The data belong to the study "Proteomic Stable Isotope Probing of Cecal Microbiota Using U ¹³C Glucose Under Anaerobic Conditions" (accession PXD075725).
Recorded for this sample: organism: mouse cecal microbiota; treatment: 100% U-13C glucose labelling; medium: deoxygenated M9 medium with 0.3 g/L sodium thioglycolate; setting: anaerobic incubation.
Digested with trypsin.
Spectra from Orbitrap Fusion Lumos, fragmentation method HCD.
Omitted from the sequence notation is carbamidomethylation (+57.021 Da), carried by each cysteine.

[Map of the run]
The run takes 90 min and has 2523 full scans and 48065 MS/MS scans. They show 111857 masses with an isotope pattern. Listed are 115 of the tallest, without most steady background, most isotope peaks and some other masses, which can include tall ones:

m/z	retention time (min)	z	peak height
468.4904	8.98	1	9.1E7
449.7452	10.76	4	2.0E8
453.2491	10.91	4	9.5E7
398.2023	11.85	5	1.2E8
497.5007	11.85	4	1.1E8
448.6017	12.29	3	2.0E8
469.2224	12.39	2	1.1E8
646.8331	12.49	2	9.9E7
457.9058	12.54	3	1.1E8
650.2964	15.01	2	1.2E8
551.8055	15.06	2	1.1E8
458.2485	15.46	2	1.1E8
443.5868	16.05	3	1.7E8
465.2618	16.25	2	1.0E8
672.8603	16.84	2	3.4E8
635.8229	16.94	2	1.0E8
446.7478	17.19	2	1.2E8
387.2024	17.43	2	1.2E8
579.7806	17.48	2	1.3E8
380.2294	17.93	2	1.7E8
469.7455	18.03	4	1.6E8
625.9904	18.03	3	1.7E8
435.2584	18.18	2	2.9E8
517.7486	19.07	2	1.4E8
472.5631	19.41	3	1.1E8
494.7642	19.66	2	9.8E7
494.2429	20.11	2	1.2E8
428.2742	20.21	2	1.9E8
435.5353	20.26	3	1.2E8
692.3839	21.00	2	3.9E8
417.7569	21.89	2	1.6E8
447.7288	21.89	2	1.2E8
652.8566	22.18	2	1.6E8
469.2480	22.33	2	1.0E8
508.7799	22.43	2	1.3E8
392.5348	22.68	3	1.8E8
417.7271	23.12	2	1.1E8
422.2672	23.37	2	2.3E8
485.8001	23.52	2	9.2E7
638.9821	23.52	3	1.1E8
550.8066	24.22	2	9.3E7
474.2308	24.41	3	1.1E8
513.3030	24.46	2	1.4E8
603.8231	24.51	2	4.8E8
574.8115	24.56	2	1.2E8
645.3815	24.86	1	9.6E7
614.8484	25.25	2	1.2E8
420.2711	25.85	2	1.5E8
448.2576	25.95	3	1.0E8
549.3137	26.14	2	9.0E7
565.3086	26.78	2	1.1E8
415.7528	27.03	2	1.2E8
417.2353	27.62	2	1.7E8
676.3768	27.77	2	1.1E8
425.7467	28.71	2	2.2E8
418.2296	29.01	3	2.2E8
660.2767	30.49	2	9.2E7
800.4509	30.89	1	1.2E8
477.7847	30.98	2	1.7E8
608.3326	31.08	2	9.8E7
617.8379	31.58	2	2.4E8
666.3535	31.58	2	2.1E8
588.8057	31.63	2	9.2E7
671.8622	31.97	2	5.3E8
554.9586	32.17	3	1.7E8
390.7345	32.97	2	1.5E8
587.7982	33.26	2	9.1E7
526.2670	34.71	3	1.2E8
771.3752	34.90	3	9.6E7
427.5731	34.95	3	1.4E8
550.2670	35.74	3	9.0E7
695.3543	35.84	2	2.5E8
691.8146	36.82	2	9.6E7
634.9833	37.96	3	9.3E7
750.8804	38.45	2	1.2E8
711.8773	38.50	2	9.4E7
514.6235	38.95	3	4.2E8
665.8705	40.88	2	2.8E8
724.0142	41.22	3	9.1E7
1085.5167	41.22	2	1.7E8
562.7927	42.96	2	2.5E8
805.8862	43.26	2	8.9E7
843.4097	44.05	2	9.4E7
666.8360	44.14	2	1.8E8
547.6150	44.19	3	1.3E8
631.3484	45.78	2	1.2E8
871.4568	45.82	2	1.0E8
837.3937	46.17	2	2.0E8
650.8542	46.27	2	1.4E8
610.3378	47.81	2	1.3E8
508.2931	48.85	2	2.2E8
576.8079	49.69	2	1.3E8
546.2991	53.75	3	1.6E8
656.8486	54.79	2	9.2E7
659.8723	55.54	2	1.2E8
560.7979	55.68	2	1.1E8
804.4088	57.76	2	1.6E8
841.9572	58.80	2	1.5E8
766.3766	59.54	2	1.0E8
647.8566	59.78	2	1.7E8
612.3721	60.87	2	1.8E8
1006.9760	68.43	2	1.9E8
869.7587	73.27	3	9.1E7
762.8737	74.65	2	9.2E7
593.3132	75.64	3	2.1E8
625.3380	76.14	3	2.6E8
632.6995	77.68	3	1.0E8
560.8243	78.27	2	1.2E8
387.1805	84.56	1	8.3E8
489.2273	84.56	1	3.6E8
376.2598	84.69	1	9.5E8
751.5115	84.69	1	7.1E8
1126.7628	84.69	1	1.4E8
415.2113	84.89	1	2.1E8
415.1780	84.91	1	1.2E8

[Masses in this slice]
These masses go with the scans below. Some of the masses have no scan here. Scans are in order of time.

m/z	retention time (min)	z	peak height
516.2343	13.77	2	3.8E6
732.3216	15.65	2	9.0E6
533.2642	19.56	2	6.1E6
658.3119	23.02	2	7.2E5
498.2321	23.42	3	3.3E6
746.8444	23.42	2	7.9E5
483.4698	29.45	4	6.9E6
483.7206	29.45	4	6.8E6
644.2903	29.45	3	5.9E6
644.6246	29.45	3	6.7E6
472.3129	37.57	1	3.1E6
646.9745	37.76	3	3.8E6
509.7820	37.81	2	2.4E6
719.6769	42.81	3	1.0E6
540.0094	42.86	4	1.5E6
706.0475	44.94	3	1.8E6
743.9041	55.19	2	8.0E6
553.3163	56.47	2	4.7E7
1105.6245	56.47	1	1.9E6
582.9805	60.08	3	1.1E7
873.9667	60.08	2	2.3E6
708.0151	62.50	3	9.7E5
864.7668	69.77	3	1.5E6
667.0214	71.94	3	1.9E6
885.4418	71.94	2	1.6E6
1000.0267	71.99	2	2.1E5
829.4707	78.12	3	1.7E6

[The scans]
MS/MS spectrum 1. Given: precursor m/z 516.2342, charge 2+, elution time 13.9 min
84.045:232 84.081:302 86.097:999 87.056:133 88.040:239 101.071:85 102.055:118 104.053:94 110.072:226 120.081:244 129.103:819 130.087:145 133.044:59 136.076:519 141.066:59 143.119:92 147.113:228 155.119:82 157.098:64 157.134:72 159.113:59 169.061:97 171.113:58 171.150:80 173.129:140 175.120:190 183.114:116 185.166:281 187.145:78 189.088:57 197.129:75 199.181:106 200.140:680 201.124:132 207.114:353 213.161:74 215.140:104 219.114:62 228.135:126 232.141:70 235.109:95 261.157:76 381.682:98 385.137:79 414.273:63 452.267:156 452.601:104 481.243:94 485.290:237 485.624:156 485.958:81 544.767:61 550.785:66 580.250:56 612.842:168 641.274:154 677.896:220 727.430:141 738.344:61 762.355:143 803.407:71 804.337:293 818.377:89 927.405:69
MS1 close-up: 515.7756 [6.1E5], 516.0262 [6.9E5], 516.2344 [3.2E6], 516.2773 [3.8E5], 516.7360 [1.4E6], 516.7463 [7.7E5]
ID: NLYCGYNK (80%)
Assignments: 84.081 (K-NH3 immonium), 86.097 (L/I immonium), 87.056 (a1), 129.103 (y1-H2O), 130.087 (y1-NH3), 133.044 (C(cam) immonium), 136.076 (Y immonium), 147.113 (y1), 200.140 (a2), 228.135 (b2), 261.157 (y2), 481.243 (y4), 641.274 (y5), 804.337 (y6)

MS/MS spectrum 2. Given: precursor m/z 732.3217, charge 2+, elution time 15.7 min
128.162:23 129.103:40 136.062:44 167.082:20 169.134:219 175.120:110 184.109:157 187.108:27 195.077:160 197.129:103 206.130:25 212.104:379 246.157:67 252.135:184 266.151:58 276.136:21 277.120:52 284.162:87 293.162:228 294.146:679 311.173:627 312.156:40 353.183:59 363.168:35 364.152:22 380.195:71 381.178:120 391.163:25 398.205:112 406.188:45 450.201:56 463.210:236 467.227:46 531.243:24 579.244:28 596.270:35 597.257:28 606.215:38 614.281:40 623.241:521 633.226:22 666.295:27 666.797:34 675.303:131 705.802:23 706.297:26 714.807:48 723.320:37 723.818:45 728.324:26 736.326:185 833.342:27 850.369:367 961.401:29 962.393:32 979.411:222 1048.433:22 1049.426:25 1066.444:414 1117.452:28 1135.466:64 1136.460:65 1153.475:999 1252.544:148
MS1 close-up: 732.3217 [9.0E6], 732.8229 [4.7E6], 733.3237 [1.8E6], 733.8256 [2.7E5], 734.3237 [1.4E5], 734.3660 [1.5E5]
ID: NPVSSENICGCAR (99%)
Assignments: 169.134 (internal PV-CO), 175.120 (y1), 184.109 (a2), 187.108 (internal VS), 195.077 (b2-NH3), 197.129 (internal PV), 212.104 (b2), 246.157 (y2), 266.151 (internal PVS-H2O), 284.162 (internal PVS), 293.162 (b3-H2O), 294.146 (b3-NH3), 311.173 (b3), 380.195 (b4-H2O), 381.178 (b4-NH3), 398.205 (b4), 406.188 (y3), 463.210 (y4), 467.227 (b5-H2O), 596.270 (b6-H2O), 597.257 (b6-NH3), 606.215 (y5-NH3), 614.281 (b6), 623.241 (y5), 666.295 (y12-H2O^2), 666.797 (y12-H2O^2 iso1), 675.303 (y12^2), 723.320 (p-H2O^2), 723.818 (p-NH3^2), 728.324 (b7), 736.326 (y6), 833.342 (y7-NH3), 850.369 (y7), 961.401 (y8-H2O), 962.393 (y8-NH3), 979.411 (y8), 1048.433 (y9-H2O), 1049.426 (y9-NH3), 1066.444 (y9), 1135.466 (y10-H2O), 1136.460 (y10-NH3), 1153.475 (y10), 1252.544 (y11)

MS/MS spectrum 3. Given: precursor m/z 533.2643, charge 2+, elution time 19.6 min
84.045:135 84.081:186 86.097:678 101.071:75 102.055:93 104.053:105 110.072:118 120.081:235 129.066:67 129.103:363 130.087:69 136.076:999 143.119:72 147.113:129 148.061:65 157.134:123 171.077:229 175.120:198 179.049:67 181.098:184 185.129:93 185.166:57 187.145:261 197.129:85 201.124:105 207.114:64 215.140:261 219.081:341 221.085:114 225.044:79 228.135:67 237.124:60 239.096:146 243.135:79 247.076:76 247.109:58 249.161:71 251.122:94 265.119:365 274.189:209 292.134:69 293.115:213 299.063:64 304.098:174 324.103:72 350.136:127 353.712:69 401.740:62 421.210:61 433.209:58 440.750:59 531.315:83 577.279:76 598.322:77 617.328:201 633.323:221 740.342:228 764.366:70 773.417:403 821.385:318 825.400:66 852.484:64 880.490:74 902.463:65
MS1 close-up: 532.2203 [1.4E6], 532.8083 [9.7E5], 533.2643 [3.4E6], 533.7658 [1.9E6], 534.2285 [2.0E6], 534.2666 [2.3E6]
ID: YEGVVEDVR (99%)
Assignments: 84.045 (E-H2O immonium), 102.055 (E immonium), 136.076 (Y immonium), 175.120 (y1), 251.122 (y4-NH3^2), 265.119 (a2), 274.189 (y2), 293.115 (b2), 350.136 (b3), 617.328 (y5), 773.417 (y7), 902.463 (y8)
Apparently also in the isolation window: DMGMTVEER [z=2] - 247.076 (b2), 304.098 (b3), 433.209 (y3), 633.323 (y5), 764.366 (y6), 821.385 (y7)

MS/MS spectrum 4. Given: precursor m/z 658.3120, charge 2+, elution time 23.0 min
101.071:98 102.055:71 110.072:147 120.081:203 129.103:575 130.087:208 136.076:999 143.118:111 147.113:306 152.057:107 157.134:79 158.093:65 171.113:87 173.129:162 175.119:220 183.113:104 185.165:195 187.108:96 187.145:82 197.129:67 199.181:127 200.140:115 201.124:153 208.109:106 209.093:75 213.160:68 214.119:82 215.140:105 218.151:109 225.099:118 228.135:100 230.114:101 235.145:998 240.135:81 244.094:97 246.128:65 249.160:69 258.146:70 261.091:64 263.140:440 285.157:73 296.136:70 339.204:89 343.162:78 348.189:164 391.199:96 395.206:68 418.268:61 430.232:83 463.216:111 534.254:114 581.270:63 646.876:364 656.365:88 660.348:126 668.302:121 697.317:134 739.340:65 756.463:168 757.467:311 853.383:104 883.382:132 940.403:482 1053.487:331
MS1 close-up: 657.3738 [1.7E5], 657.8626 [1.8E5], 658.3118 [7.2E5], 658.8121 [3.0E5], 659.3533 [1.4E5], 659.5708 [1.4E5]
ID: no confident match

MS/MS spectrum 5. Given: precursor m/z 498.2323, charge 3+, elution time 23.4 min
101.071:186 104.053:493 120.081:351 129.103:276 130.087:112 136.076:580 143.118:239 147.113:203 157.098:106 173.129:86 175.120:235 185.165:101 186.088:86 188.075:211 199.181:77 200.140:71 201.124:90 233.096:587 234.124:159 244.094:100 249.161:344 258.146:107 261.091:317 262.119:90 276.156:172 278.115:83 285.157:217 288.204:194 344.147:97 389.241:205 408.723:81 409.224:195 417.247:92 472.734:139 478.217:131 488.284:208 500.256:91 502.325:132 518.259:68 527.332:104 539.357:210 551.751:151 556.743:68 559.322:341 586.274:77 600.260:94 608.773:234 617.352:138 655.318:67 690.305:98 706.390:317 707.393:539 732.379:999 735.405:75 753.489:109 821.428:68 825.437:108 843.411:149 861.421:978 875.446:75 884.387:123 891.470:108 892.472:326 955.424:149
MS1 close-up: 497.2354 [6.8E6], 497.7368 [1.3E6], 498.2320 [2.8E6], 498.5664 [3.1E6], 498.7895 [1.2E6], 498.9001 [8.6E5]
ID: LYNFADNHDVER (99%)
Assignments: 120.081 (F immonium), 136.076 (Y immonium), 175.120 (y1), 249.161 (a2), 344.147 (internal DVE), 478.217 (y8^2), 518.259 (y4), 551.751 (y9^2), 600.260 (y10-NH3^2), 608.773 (y10^2), 655.318 (y5), 690.305 (y11^2), 884.387 (y7), 955.424 (y8)

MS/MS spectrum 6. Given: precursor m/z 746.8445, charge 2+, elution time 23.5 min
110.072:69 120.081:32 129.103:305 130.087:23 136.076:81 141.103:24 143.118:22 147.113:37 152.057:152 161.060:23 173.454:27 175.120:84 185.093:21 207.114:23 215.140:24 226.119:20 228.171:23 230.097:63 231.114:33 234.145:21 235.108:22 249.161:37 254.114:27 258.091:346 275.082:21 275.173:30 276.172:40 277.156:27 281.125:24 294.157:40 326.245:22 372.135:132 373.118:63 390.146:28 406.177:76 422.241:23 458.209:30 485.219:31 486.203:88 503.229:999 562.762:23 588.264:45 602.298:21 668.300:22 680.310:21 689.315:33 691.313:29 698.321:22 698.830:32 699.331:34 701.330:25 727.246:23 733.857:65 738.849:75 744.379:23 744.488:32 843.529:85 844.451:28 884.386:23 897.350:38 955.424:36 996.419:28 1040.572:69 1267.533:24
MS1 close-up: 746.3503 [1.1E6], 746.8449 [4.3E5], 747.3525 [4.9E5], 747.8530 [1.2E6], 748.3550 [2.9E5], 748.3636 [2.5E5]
The same neutral mass as scan 5, at another charge and at about the same time. Recurring here: scan 5's y1, y7 and y8.
ID: LYNFADNHDVER (90%)
Assignments: 110.072 (H immonium), 120.081 (F immonium), 136.076 (Y immonium), 175.120 (y1), 249.161 (a2), 277.156 (b2), 884.386 (y7), 955.424 (y8)

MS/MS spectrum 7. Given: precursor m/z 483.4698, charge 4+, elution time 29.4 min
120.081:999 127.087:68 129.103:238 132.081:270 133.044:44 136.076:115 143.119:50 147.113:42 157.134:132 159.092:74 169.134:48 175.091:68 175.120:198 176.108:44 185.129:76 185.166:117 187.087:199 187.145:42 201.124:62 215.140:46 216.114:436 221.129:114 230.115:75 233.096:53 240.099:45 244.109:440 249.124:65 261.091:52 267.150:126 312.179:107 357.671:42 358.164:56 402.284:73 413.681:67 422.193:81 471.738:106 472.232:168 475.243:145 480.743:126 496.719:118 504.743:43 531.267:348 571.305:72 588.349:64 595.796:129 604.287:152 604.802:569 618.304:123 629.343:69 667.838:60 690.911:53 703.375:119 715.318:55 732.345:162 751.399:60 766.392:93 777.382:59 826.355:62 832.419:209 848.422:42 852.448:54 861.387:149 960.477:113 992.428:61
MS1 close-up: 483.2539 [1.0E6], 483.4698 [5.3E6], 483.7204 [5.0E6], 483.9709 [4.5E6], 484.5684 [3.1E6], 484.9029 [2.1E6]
ID: FFKENCLMEQEYHR (99%)
Assignments: 120.081 (F immonium), 133.044 (C(cam) immonium), 136.076 (Y immonium), 175.120 (y1), 267.150 (a2), 312.179 (y2), 357.671 (y5-H2O^2), 358.164 (y5-NH3^2), 413.681 (b6^2), 422.193 (y6-H2O^2), 475.243 (y3), 496.719 (y7^2), 604.287 (y4), 715.318 (y5-NH3), 732.345 (y5), 826.355 (b6), 861.387 (y6), 992.428 (y7)

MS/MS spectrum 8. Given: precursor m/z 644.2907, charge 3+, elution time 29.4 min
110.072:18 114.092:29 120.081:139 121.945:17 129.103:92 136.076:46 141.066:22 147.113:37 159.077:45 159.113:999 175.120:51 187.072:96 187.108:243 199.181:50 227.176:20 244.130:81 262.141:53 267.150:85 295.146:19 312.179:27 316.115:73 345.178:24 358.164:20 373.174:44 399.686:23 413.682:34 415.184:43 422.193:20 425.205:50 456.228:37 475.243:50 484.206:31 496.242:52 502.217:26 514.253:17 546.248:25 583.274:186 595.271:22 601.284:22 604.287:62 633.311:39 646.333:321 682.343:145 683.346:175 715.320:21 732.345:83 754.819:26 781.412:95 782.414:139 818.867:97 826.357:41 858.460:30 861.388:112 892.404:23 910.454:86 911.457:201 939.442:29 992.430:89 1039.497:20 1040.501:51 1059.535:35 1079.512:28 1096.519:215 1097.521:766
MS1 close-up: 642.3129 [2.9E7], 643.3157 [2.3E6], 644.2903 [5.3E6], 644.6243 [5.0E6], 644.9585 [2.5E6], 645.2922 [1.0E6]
The same neutral mass as scan 7, at another charge and at about the same time. Shared peaks include that scan's b6^2, y1, y2, y3, y4, y5, y6 and y7.
ID: FFKENCLMEQEYHR (99%)
Assignments: 110.072 (H immonium), 120.081 (F immonium), 136.076 (Y immonium), 175.120 (y1), 267.150 (a2), 295.146 (b2), 312.179 (y2), 358.164 (y5-NH3^2), 413.682 (b6^2), 422.193 (y6-H2O^2), 475.243 (y3), 546.248 (y12^3), 595.271 (y13^3), 604.287 (y4), 715.320 (y5-NH3), 732.345 (y5), 754.819 (y11^2), 818.867 (y12^2), 826.357 (b6), 861.388 (y6), 892.404 (y13^2), 939.442 (b7), 992.430 (y7)

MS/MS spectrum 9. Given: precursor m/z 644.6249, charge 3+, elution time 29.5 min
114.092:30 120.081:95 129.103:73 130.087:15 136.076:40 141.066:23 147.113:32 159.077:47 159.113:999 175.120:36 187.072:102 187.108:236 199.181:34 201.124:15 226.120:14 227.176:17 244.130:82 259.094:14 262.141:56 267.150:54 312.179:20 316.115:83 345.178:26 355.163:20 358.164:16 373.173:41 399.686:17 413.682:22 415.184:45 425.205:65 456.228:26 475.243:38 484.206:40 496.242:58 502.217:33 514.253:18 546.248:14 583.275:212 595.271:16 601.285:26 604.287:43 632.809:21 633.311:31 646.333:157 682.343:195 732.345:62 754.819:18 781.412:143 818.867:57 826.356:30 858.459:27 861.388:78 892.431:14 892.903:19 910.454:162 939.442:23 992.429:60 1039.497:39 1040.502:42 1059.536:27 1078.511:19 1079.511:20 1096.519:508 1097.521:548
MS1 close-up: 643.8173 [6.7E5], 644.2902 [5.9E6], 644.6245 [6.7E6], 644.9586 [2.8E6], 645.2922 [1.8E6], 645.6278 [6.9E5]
ID: FFKENCLMEQEYHR via the M+1 peak (90%)
Assignments: 120.081 (F immonium), 136.076 (Y immonium), 175.120 (y1), 267.150 (a2), 312.179 (y2), 358.164 (y5-NH3^2), 413.682 (b6^2), 475.243 (y3), 546.248 (y12^3), 595.271 (y13^3), 604.287 (y4), 732.345 (y5), 754.819 (y11^2), 818.867 (y12^2), 826.356 (b6), 861.388 (y6), 939.442 (b7), 992.429 (y7)

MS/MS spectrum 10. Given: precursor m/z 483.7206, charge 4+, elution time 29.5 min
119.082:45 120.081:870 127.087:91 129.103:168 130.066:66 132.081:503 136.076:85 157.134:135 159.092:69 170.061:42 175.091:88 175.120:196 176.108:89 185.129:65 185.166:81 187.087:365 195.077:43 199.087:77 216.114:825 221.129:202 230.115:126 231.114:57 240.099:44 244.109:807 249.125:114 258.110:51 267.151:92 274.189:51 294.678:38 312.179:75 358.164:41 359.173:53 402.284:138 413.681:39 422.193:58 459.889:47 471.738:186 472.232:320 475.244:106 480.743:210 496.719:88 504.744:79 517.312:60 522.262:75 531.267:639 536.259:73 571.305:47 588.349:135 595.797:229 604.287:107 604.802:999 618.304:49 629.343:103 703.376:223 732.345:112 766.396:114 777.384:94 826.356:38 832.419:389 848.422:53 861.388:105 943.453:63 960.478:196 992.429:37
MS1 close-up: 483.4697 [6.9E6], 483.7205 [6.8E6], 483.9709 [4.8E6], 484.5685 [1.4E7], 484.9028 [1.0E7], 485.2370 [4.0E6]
ID: FFKENCLMEQEYHR via the M+1 peak (98%)
Assignments: 120.081 (F immonium), 136.076 (Y immonium), 175.120 (y1), 267.151 (a2), 312.179 (y2), 358.164 (y5-NH3^2), 413.681 (b6^2), 422.193 (y6-H2O^2), 475.244 (y3), 496.719 (y7^2), 604.287 (y4), 732.345 (y5), 826.356 (b6), 861.388 (y6), 992.429 (y7)

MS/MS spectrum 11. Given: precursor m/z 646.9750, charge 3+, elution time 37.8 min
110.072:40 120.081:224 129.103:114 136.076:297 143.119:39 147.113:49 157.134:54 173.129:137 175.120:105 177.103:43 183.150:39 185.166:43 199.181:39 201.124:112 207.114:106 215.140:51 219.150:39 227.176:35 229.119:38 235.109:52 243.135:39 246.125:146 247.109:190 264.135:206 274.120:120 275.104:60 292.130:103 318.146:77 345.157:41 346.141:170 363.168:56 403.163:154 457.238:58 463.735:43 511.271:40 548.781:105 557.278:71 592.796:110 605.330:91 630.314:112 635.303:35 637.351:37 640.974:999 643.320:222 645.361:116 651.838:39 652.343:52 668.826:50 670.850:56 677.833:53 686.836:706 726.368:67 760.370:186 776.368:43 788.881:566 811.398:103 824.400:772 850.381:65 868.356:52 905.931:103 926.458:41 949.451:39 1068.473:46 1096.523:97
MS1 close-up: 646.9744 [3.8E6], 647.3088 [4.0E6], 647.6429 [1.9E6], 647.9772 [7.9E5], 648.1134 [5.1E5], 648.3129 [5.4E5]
ID: QYAGFSTAAESNAFYRR (99%)
Assignments: 120.081 (F immonium), 136.076 (Y immonium), 175.120 (y1), 207.114 (internal YA-CO), 235.109 (internal YA), 264.135 (a2), 274.120 (b2-H2O), 275.104 (b2-NH3), 292.130 (b2), 345.157 (b3-H2O), 346.141 (b3-NH3), 363.168 (b3), 403.163 (b4-NH3), 457.238 (y7^2), 557.278 (y9^2), 592.796 (y10^2), 640.974 (p-H2O^3), 643.320 (y11^2), 677.833 (y12-H2O^2), 686.836 (y12^2), 760.370 (y13^2), 788.881 (y14^2), 824.400 (y15^2), 905.931 (y16^2), 1096.523 (y9-NH3)

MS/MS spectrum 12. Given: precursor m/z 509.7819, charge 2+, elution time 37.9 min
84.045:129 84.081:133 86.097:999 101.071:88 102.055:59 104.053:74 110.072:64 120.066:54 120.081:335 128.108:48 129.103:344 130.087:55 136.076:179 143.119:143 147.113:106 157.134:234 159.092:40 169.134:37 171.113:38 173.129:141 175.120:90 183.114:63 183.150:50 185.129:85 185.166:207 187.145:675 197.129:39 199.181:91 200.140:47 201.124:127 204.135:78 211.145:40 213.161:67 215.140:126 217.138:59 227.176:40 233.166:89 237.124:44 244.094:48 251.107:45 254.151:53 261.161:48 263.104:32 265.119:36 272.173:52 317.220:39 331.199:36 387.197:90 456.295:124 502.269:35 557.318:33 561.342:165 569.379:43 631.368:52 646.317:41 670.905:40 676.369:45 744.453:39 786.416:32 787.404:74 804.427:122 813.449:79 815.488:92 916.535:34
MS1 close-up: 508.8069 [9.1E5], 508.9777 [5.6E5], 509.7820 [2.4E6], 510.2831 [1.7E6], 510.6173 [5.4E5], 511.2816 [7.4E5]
ID: TIQDPFIGK (99%)
Assignments: 84.045 (Q-NH3 immonium), 84.081 (K-NH3 immonium), 86.097 (L/I immonium), 101.071 (Q immonium), 120.081 (F immonium), 129.103 (y1-H2O), 130.087 (y1-NH3), 143.119 (internal IG-CO), 147.113 (y1), 171.113 (internal IG), 187.145 (a2), 197.129 (b2-H2O), 204.135 (y2), 215.140 (b2), 233.166 (internal FI-CO), 244.094 (internal QD), 261.161 (internal FI), 317.220 (y3), 561.342 (y5), 676.369 (y6), 786.416 (y7-H2O), 787.404 (y7-NH3), 804.427 (y7)

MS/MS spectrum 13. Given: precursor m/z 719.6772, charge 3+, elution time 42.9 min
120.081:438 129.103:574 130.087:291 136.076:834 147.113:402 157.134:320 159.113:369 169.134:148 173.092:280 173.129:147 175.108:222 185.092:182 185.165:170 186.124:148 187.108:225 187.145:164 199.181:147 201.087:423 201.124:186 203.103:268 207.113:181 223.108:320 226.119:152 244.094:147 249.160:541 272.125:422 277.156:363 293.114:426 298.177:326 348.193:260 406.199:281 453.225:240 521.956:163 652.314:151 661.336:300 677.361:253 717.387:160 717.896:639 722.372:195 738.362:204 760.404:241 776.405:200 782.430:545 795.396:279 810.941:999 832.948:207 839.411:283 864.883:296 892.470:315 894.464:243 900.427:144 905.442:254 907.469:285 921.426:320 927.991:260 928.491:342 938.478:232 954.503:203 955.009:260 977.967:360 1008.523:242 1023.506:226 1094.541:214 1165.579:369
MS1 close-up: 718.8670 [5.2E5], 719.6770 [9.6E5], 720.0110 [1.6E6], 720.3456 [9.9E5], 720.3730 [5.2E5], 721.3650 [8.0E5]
ID: TTLLDGKYHDVDSSEMAFK (90%)
Assignments: 120.081 (F immonium), 129.103 (y1-H2O), 130.087 (y1-NH3), 136.076 (Y immonium), 147.113 (y1), 175.108 (a2), 185.092 (b2-H2O), 203.103 (b2), 277.156 (y2-NH3), 298.177 (b3-H2O), 348.193 (y3-NH3), 652.314 (y17^3), 864.883 (y15^2), 921.426 (y16^2), 977.967 (y17^2)

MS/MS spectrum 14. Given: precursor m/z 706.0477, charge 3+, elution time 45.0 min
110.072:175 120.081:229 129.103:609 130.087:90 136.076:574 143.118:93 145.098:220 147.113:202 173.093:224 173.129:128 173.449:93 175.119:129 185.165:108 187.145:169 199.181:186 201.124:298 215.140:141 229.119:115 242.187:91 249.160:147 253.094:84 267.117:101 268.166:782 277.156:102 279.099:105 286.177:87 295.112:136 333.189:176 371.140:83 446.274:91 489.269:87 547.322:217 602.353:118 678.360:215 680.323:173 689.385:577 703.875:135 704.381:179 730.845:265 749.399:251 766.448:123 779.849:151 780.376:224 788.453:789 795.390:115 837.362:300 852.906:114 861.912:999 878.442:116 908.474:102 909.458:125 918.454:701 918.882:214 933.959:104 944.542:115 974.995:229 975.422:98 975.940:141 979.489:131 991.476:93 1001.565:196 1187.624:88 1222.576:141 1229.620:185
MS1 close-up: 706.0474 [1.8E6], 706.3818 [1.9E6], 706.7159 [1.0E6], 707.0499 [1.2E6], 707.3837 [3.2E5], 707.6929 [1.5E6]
ID: IKPNAEIYGEGGVVSLNVEK (99%)
Assignments: 129.103 (y1-H2O), 130.087 (y1-NH3), 136.076 (Y immonium), 147.113 (y1), 242.187 (b2), 268.166 (internal VVS-H2O), 286.177 (internal VVS), 489.269 (y4), 602.353 (y5), 689.385 (y6), 766.448 (b7), 788.453 (y7), 944.542 (y9), 1001.565 (y10), 1187.624 (y12), 1229.620 (b12)

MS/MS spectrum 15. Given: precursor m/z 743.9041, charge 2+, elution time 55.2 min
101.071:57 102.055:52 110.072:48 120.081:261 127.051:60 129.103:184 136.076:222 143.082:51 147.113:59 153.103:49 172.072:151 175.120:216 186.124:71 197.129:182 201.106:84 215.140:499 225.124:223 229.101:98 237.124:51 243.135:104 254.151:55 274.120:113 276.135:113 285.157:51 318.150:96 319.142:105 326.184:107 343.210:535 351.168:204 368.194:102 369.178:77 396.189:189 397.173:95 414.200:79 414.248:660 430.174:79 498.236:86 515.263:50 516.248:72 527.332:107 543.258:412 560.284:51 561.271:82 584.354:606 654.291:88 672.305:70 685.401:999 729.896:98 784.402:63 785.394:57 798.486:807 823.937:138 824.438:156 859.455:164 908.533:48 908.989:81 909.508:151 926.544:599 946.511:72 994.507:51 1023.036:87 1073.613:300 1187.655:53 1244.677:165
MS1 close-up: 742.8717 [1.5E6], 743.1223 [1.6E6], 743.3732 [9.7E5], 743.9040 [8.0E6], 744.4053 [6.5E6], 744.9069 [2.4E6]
ID: ELGNFQLTGIAPAR (99%)
Assignments: 101.071 (Q immonium), 102.055 (a1), 120.081 (F immonium), 172.072 (internal GN), 175.120 (y1), 215.140 (a2), 225.124 (b2-H2O), 243.135 (b2), 276.135 (internal FQ), 285.157 (internal LGN), 319.142 (internal GNF), 326.184 (y3-NH3), 343.210 (y3), 396.189 (b4-H2O), 397.173 (b4-NH3), 414.200 (b4), 414.248 (y4), 527.332 (y5), 543.258 (b5-H2O), 561.271 (b5), 584.354 (y6), 672.305 (b6-NH3), 685.401 (y7), 784.402 (b7-H2O), 798.486 (y8), 908.533 (y9-H2O), 926.544 (y9), 1073.613 (y10), 1187.655 (y11), 1244.677 (y12)

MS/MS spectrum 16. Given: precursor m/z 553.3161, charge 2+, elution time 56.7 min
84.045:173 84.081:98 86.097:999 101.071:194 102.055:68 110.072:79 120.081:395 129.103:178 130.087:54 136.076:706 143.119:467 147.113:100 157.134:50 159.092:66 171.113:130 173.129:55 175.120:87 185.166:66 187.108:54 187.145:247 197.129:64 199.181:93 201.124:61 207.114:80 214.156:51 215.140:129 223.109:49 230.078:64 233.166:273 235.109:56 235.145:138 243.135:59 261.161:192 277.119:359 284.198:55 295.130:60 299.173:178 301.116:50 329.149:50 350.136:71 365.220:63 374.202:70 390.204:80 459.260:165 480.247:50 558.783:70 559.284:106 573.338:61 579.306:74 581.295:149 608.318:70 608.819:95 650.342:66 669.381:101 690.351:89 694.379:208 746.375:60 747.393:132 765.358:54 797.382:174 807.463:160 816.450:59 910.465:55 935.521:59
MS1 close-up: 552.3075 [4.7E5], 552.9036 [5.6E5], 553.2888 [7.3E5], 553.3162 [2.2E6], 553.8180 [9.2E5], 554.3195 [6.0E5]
ID: GIQILTDFAK (99%)
Assignments: 84.045 (Q-NH3 immonium), 84.081 (K-NH3 immonium), 86.097 (L/I immonium), 101.071 (Q immonium), 120.081 (F immonium), 129.103 (y1-H2O), 130.087 (y1-NH3), 143.119 (a2), 147.113 (y1), 171.113 (b2), 201.124 (y2-NH3), 299.173 (b3), 365.220 (y3), 459.260 (y8-H2O^2), 480.247 (y4), 581.295 (y5), 694.379 (y6), 807.463 (y7), 935.521 (y8)

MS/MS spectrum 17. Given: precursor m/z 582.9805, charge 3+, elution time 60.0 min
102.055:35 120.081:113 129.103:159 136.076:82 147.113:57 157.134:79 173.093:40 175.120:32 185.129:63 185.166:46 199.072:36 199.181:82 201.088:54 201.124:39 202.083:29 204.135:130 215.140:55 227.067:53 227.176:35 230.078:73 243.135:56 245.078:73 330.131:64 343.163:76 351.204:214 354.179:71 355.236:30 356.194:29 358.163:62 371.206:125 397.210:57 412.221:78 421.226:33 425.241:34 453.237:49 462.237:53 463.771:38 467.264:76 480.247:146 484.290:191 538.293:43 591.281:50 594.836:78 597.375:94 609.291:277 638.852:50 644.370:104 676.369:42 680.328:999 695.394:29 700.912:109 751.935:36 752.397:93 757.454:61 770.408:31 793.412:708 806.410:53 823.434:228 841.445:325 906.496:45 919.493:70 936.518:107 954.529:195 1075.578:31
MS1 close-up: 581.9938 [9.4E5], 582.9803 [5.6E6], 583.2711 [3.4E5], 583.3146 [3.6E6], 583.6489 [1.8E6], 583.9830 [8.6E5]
ID: EDLLKGNALIAEEFGK (99%)
Assignments: 102.055 (a1), 120.081 (F immonium), 129.103 (y1-H2O), 147.113 (y1), 157.134 (internal AL-CO), 173.093 (internal AE-CO), 185.129 (internal AL), 199.181 (internal LL-CO), 201.088 (internal AE), 204.135 (y2), 227.067 (b2-H2O), 227.176 (internal LL), 245.078 (b2), 330.131 (internal AEE), 351.204 (y3), 356.194 (internal GNAL), 358.163 (b3), 371.206 (internal KGNA), 397.210 (y7^2), 412.221 (b8-H2O^2), 421.226 (b8^2), 453.237 (b4-H2O), 462.237 (y4-H2O), 480.247 (y4), 591.281 (y5-H2O), 609.291 (y5), 638.852 (y12^2), 680.328 (y6), 695.394 (y13^2), 751.935 (y14^2), 752.397 (b7-H2O), 770.408 (b7), 793.412 (y7), 823.434 (b8-H2O), 841.445 (b8), 906.496 (y8), 936.518 (b9-H2O), 954.529 (b9)

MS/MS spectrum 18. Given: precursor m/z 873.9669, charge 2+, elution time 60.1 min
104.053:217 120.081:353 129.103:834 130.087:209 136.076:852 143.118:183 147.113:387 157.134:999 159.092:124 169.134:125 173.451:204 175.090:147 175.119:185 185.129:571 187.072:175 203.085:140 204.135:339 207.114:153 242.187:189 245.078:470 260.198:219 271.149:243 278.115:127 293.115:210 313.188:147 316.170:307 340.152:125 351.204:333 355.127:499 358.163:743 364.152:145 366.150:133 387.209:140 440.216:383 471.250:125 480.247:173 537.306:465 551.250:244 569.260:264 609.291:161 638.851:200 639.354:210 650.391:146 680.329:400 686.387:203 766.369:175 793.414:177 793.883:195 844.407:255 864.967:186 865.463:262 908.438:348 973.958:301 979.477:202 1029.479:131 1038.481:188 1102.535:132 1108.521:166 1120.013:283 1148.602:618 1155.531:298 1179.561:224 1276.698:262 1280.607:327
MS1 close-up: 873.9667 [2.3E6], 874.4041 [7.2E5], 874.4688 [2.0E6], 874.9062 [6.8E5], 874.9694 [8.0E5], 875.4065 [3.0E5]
The same neutral mass as scan 17, in a different charge state and at about the same time. The peaks in common include that scan's y1, y2, y3, y4, y5, y6, y7 and y12^2.
ID: EDLLKGNALIAEEFGK (99%)
Assignments: 120.081 (F immonium), 129.103 (y1-H2O), 130.087 (y1-NH3), 147.113 (y1), 204.135 (y2), 245.078 (b2), 340.152 (b3-H2O), 351.204 (y3), 358.163 (b3), 471.250 (b4), 480.247 (y4), 609.291 (y5), 638.851 (y12^2), 639.354 (y12^2 iso1), 680.329 (y6), 686.387 (y13-H2O^2), 793.414 (y7), 864.967 (p-H2O^2), 865.463 (p-NH3^2), 1148.602 (y11), 1276.698 (y12)

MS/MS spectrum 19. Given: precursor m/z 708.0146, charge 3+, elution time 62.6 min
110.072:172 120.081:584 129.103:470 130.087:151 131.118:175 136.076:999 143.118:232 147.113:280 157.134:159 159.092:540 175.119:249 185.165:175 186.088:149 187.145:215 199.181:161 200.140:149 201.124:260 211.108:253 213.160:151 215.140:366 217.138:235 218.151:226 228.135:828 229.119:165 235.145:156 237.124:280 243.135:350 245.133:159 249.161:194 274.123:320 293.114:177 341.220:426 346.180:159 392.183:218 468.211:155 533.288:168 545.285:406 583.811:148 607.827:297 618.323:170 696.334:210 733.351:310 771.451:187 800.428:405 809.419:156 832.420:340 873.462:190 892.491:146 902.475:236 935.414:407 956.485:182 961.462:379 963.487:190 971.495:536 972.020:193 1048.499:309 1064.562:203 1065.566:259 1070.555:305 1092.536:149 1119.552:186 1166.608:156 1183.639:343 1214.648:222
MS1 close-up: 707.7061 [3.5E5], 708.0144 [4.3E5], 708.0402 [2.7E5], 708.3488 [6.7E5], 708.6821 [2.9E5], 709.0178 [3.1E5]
ID: LDHEDPIDILEVDNTEVR (90%)
Assignments: 110.072 (H immonium), 175.119 (y1), 201.124 (a2), 211.108 (b2-H2O), 229.119 (b2), 468.211 (b8^2), 618.323 (y5), 733.351 (y6), 832.420 (y7), 935.414 (b8), 961.462 (y8), 1048.499 (b9)

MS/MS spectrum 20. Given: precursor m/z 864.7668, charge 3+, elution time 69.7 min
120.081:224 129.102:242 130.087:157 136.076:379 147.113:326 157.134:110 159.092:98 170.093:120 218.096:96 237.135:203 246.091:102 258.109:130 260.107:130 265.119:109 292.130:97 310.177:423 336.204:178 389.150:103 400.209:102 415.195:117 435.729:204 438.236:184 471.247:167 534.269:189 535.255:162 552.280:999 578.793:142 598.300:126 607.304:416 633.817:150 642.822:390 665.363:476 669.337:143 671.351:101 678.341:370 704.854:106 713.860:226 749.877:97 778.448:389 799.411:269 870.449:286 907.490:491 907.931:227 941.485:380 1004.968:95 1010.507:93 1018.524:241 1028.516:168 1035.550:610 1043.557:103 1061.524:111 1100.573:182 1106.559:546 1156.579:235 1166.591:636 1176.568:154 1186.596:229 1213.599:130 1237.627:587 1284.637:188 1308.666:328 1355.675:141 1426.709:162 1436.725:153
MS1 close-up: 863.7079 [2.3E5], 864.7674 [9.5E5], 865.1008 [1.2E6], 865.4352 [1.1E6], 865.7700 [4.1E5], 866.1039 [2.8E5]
ID: VHVATYQAASGAGAAAMQELINQYK (99%)
Assignments: 129.102 (y1-H2O), 130.087 (y1-NH3), 136.076 (Y immonium), 147.113 (y1), 237.135 (b2), 258.109 (internal QE), 260.107 (internal MQ), 265.119 (internal TY), 292.130 (internal YQ), 310.177 (y2), 336.204 (b3), 389.150 (internal MQE), 400.209 (b7^2), 435.729 (b8^2), 438.236 (y3), 471.247 (b9^2), 534.269 (b11-H2O^2), 535.255 (y4-NH3), 552.280 (y4), 578.793 (b12^2), 598.300 (b13-H2O^2), 607.304 (b13^2), 633.817 (b14-H2O^2), 642.822 (b14^2), 665.363 (y5), 669.337 (b15-H2O^2), 671.351 (b6), 678.341 (b15^2), 704.854 (b16-H2O^2), 713.860 (b16^2), 778.448 (y6), 799.411 (b7), 870.449 (b8), 907.490 (y7), 907.931 (b19^2), 941.485 (b9), 1010.507 (b10-H2O), 1018.524 (y8-NH3), 1028.516 (b10), 1035.550 (y8), 1156.579 (b12), 1166.591 (y9), 1213.599 (b13), 1237.627 (y10), 1284.637 (b14), 1308.666 (y11), 1355.675 (b15), 1426.709 (b16), 1436.725 (y13)

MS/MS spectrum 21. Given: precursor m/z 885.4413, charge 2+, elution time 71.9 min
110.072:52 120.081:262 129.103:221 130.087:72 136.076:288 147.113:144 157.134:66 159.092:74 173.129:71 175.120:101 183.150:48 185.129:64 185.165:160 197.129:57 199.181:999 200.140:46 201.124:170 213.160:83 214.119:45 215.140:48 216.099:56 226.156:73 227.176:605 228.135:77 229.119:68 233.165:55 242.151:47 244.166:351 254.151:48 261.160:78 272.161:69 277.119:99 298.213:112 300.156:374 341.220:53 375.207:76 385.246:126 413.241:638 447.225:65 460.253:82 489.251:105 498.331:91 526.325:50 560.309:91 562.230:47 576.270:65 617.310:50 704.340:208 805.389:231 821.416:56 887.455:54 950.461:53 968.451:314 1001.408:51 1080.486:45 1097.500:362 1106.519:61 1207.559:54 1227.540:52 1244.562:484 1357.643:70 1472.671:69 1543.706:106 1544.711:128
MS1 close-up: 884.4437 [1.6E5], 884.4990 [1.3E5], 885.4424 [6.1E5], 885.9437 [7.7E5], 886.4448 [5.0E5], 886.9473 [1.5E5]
ID: IIADIFEYTSQNMPK (99%)
Assignments: 120.081 (F immonium), 129.103 (y1-H2O), 130.087 (y1-NH3), 136.076 (Y immonium), 147.113 (y1), 157.134 (internal IA-CO), 185.129 (internal IA), 199.181 (a2), 201.124 (internal DI-CO), 216.099 (internal SQ), 226.156 (y2-H2O), 227.176 (b2), 229.119 (internal DI), 233.165 (internal IF-CO), 244.166 (y2), 261.160 (internal IF), 277.119 (internal FE), 298.213 (b3), 300.156 (internal IAD), 375.207 (y3), 385.246 (a4), 413.241 (b4), 447.225 (internal ADIF), 489.251 (y4), 498.331 (a5), 526.325 (b5), 617.310 (y5), 704.340 (y6), 805.389 (y7), 968.451 (y8), 1097.500 (y9), 1227.540 (y10-NH3), 1244.562 (y10), 1357.643 (y11), 1472.671 (y12), 1543.706 (y13), 1544.711 (y13 iso1)

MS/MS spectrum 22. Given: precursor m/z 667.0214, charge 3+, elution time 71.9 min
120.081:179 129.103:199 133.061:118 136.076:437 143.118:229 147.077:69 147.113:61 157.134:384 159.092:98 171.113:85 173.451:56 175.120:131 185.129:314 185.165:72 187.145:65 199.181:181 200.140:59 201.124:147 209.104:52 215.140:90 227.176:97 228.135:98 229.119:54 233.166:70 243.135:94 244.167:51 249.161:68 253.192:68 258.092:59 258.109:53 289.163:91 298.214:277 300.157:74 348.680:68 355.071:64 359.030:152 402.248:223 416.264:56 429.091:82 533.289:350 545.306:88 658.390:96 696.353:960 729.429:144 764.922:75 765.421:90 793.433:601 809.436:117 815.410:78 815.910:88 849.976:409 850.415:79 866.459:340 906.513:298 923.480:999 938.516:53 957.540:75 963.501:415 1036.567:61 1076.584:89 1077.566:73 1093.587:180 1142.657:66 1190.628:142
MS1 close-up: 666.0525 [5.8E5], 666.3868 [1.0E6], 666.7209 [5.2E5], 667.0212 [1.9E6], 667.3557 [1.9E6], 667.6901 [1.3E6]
ID: MKQEYLLGIGGIYMLNR (99%)
Assignments: 136.076 (Y immonium), 143.118 (internal LG-CO), 171.113 (internal LG), 175.120 (y1), 199.181 (internal LL-CO), 200.140 (internal LN-CO), 227.176 (internal LL), 228.135 (internal LN), 258.109 (internal QE), 289.163 (y2), 348.680 (y5^2), 402.248 (y3), 533.289 (y4), 696.353 (y5), 809.436 (y6), 866.459 (y7), 923.480 (y8), 963.501 (b8), 1036.567 (y9), 1076.584 (b9), 1093.587 (y10), 1190.628 (b11)
Apparently also in the isolation window: ALLLGSGELGKEVALELQR [z=3] - 185.129 (b2), 298.214 (b3), 416.264 (y3), 545.306 (y4), 658.390 (y5), 729.429 (y6), 957.540 (y8), 1142.657 (y10)

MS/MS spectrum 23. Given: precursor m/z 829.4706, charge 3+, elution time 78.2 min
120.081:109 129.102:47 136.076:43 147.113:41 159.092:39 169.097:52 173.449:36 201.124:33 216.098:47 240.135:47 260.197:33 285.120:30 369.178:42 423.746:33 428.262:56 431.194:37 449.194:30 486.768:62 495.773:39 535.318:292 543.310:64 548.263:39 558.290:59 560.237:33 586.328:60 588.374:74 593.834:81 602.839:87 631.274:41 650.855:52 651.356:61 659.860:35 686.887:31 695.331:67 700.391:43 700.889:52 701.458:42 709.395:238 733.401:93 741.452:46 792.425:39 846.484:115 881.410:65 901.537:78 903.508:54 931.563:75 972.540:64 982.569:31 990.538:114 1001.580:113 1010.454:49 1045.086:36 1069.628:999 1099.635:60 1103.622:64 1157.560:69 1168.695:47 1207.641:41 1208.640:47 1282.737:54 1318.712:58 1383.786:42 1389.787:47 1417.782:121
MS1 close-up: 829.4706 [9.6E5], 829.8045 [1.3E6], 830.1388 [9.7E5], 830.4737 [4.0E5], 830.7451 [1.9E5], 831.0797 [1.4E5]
ID: RSAIGTFLGSLTNVPAAELGATVLK (99%)
Assignments: 120.081 (F immonium), 129.102 (y1-H2O), 147.113 (y1), 169.097 (internal PA), 201.124 (internal SL), 216.098 (internal TN), 240.135 (internal PAA), 260.197 (y2), 369.178 (internal PAAE), 423.746 (b8^2), 428.262 (b4), 486.768 (b10-H2O^2), 495.773 (b10^2), 535.318 (y11^2), 543.310 (b11-H2O^2), 586.328 (b6), 588.374 (y6), 593.834 (b12-H2O^2), 602.839 (b12^2), 650.855 (b13-H2O^2), 651.356 (b13-H2O^2 iso1), 659.860 (b13^2), 700.391 (b14-H2O^2), 700.889 (b14-H2O^2 iso1), 701.458 (y7), 709.395 (b14^2), 733.401 (b7), 846.484 (b8), 901.537 (y9), 903.508 (b9), 990.538 (b10), 1069.628 (y11), 1103.622 (b11), 1168.695 (y12), 1282.737 (y13), 1318.712 (b13), 1383.786 (y14), 1389.787 (a14), 1417.782 (b14)

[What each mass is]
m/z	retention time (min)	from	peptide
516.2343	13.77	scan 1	NLYCGYNK (uncertain)
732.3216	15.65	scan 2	NPVSSENICGCAR
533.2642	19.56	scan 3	YEGVVEDVR
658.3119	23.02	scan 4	not assigned
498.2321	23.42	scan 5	LYNFADNHDVER
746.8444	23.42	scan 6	LYNFADNHDVER
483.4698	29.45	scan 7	FFKENCLMEQEYHR
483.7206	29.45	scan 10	FFKENCLMEQEYHR via the M+1 peak
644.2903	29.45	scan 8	FFKENCLMEQEYHR
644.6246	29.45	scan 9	FFKENCLMEQEYHR via the M+1 peak
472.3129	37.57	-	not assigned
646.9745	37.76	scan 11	QYAGFSTAAESNAFYRR
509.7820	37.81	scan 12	TIQDPFIGK
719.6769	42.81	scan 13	TTLLDGKYHDVDSSEMAFK
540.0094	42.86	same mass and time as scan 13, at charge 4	TTLLDGKYHDVDSSEMAFK
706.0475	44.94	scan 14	IKPNAEIYGEGGVVSLNVEK
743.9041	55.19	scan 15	ELGNFQLTGIAPAR
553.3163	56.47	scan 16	GIQILTDFAK
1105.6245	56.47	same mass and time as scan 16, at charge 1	GIQILTDFAK
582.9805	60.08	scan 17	EDLLKGNALIAEEFGK
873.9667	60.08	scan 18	EDLLKGNALIAEEFGK
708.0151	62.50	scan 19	LDHEDPIDILEVDNTEVR
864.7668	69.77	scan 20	VHVATYQAASGAGAAAMQELINQYK
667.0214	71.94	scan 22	MKQEYLLGIGGIYMLNR
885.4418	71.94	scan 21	IIADIFEYTSQNMPK
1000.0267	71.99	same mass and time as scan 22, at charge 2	MKQEYLLGIGGIYMLNR
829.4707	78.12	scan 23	RSAIGTFLGSLTNVPAAELGATVLK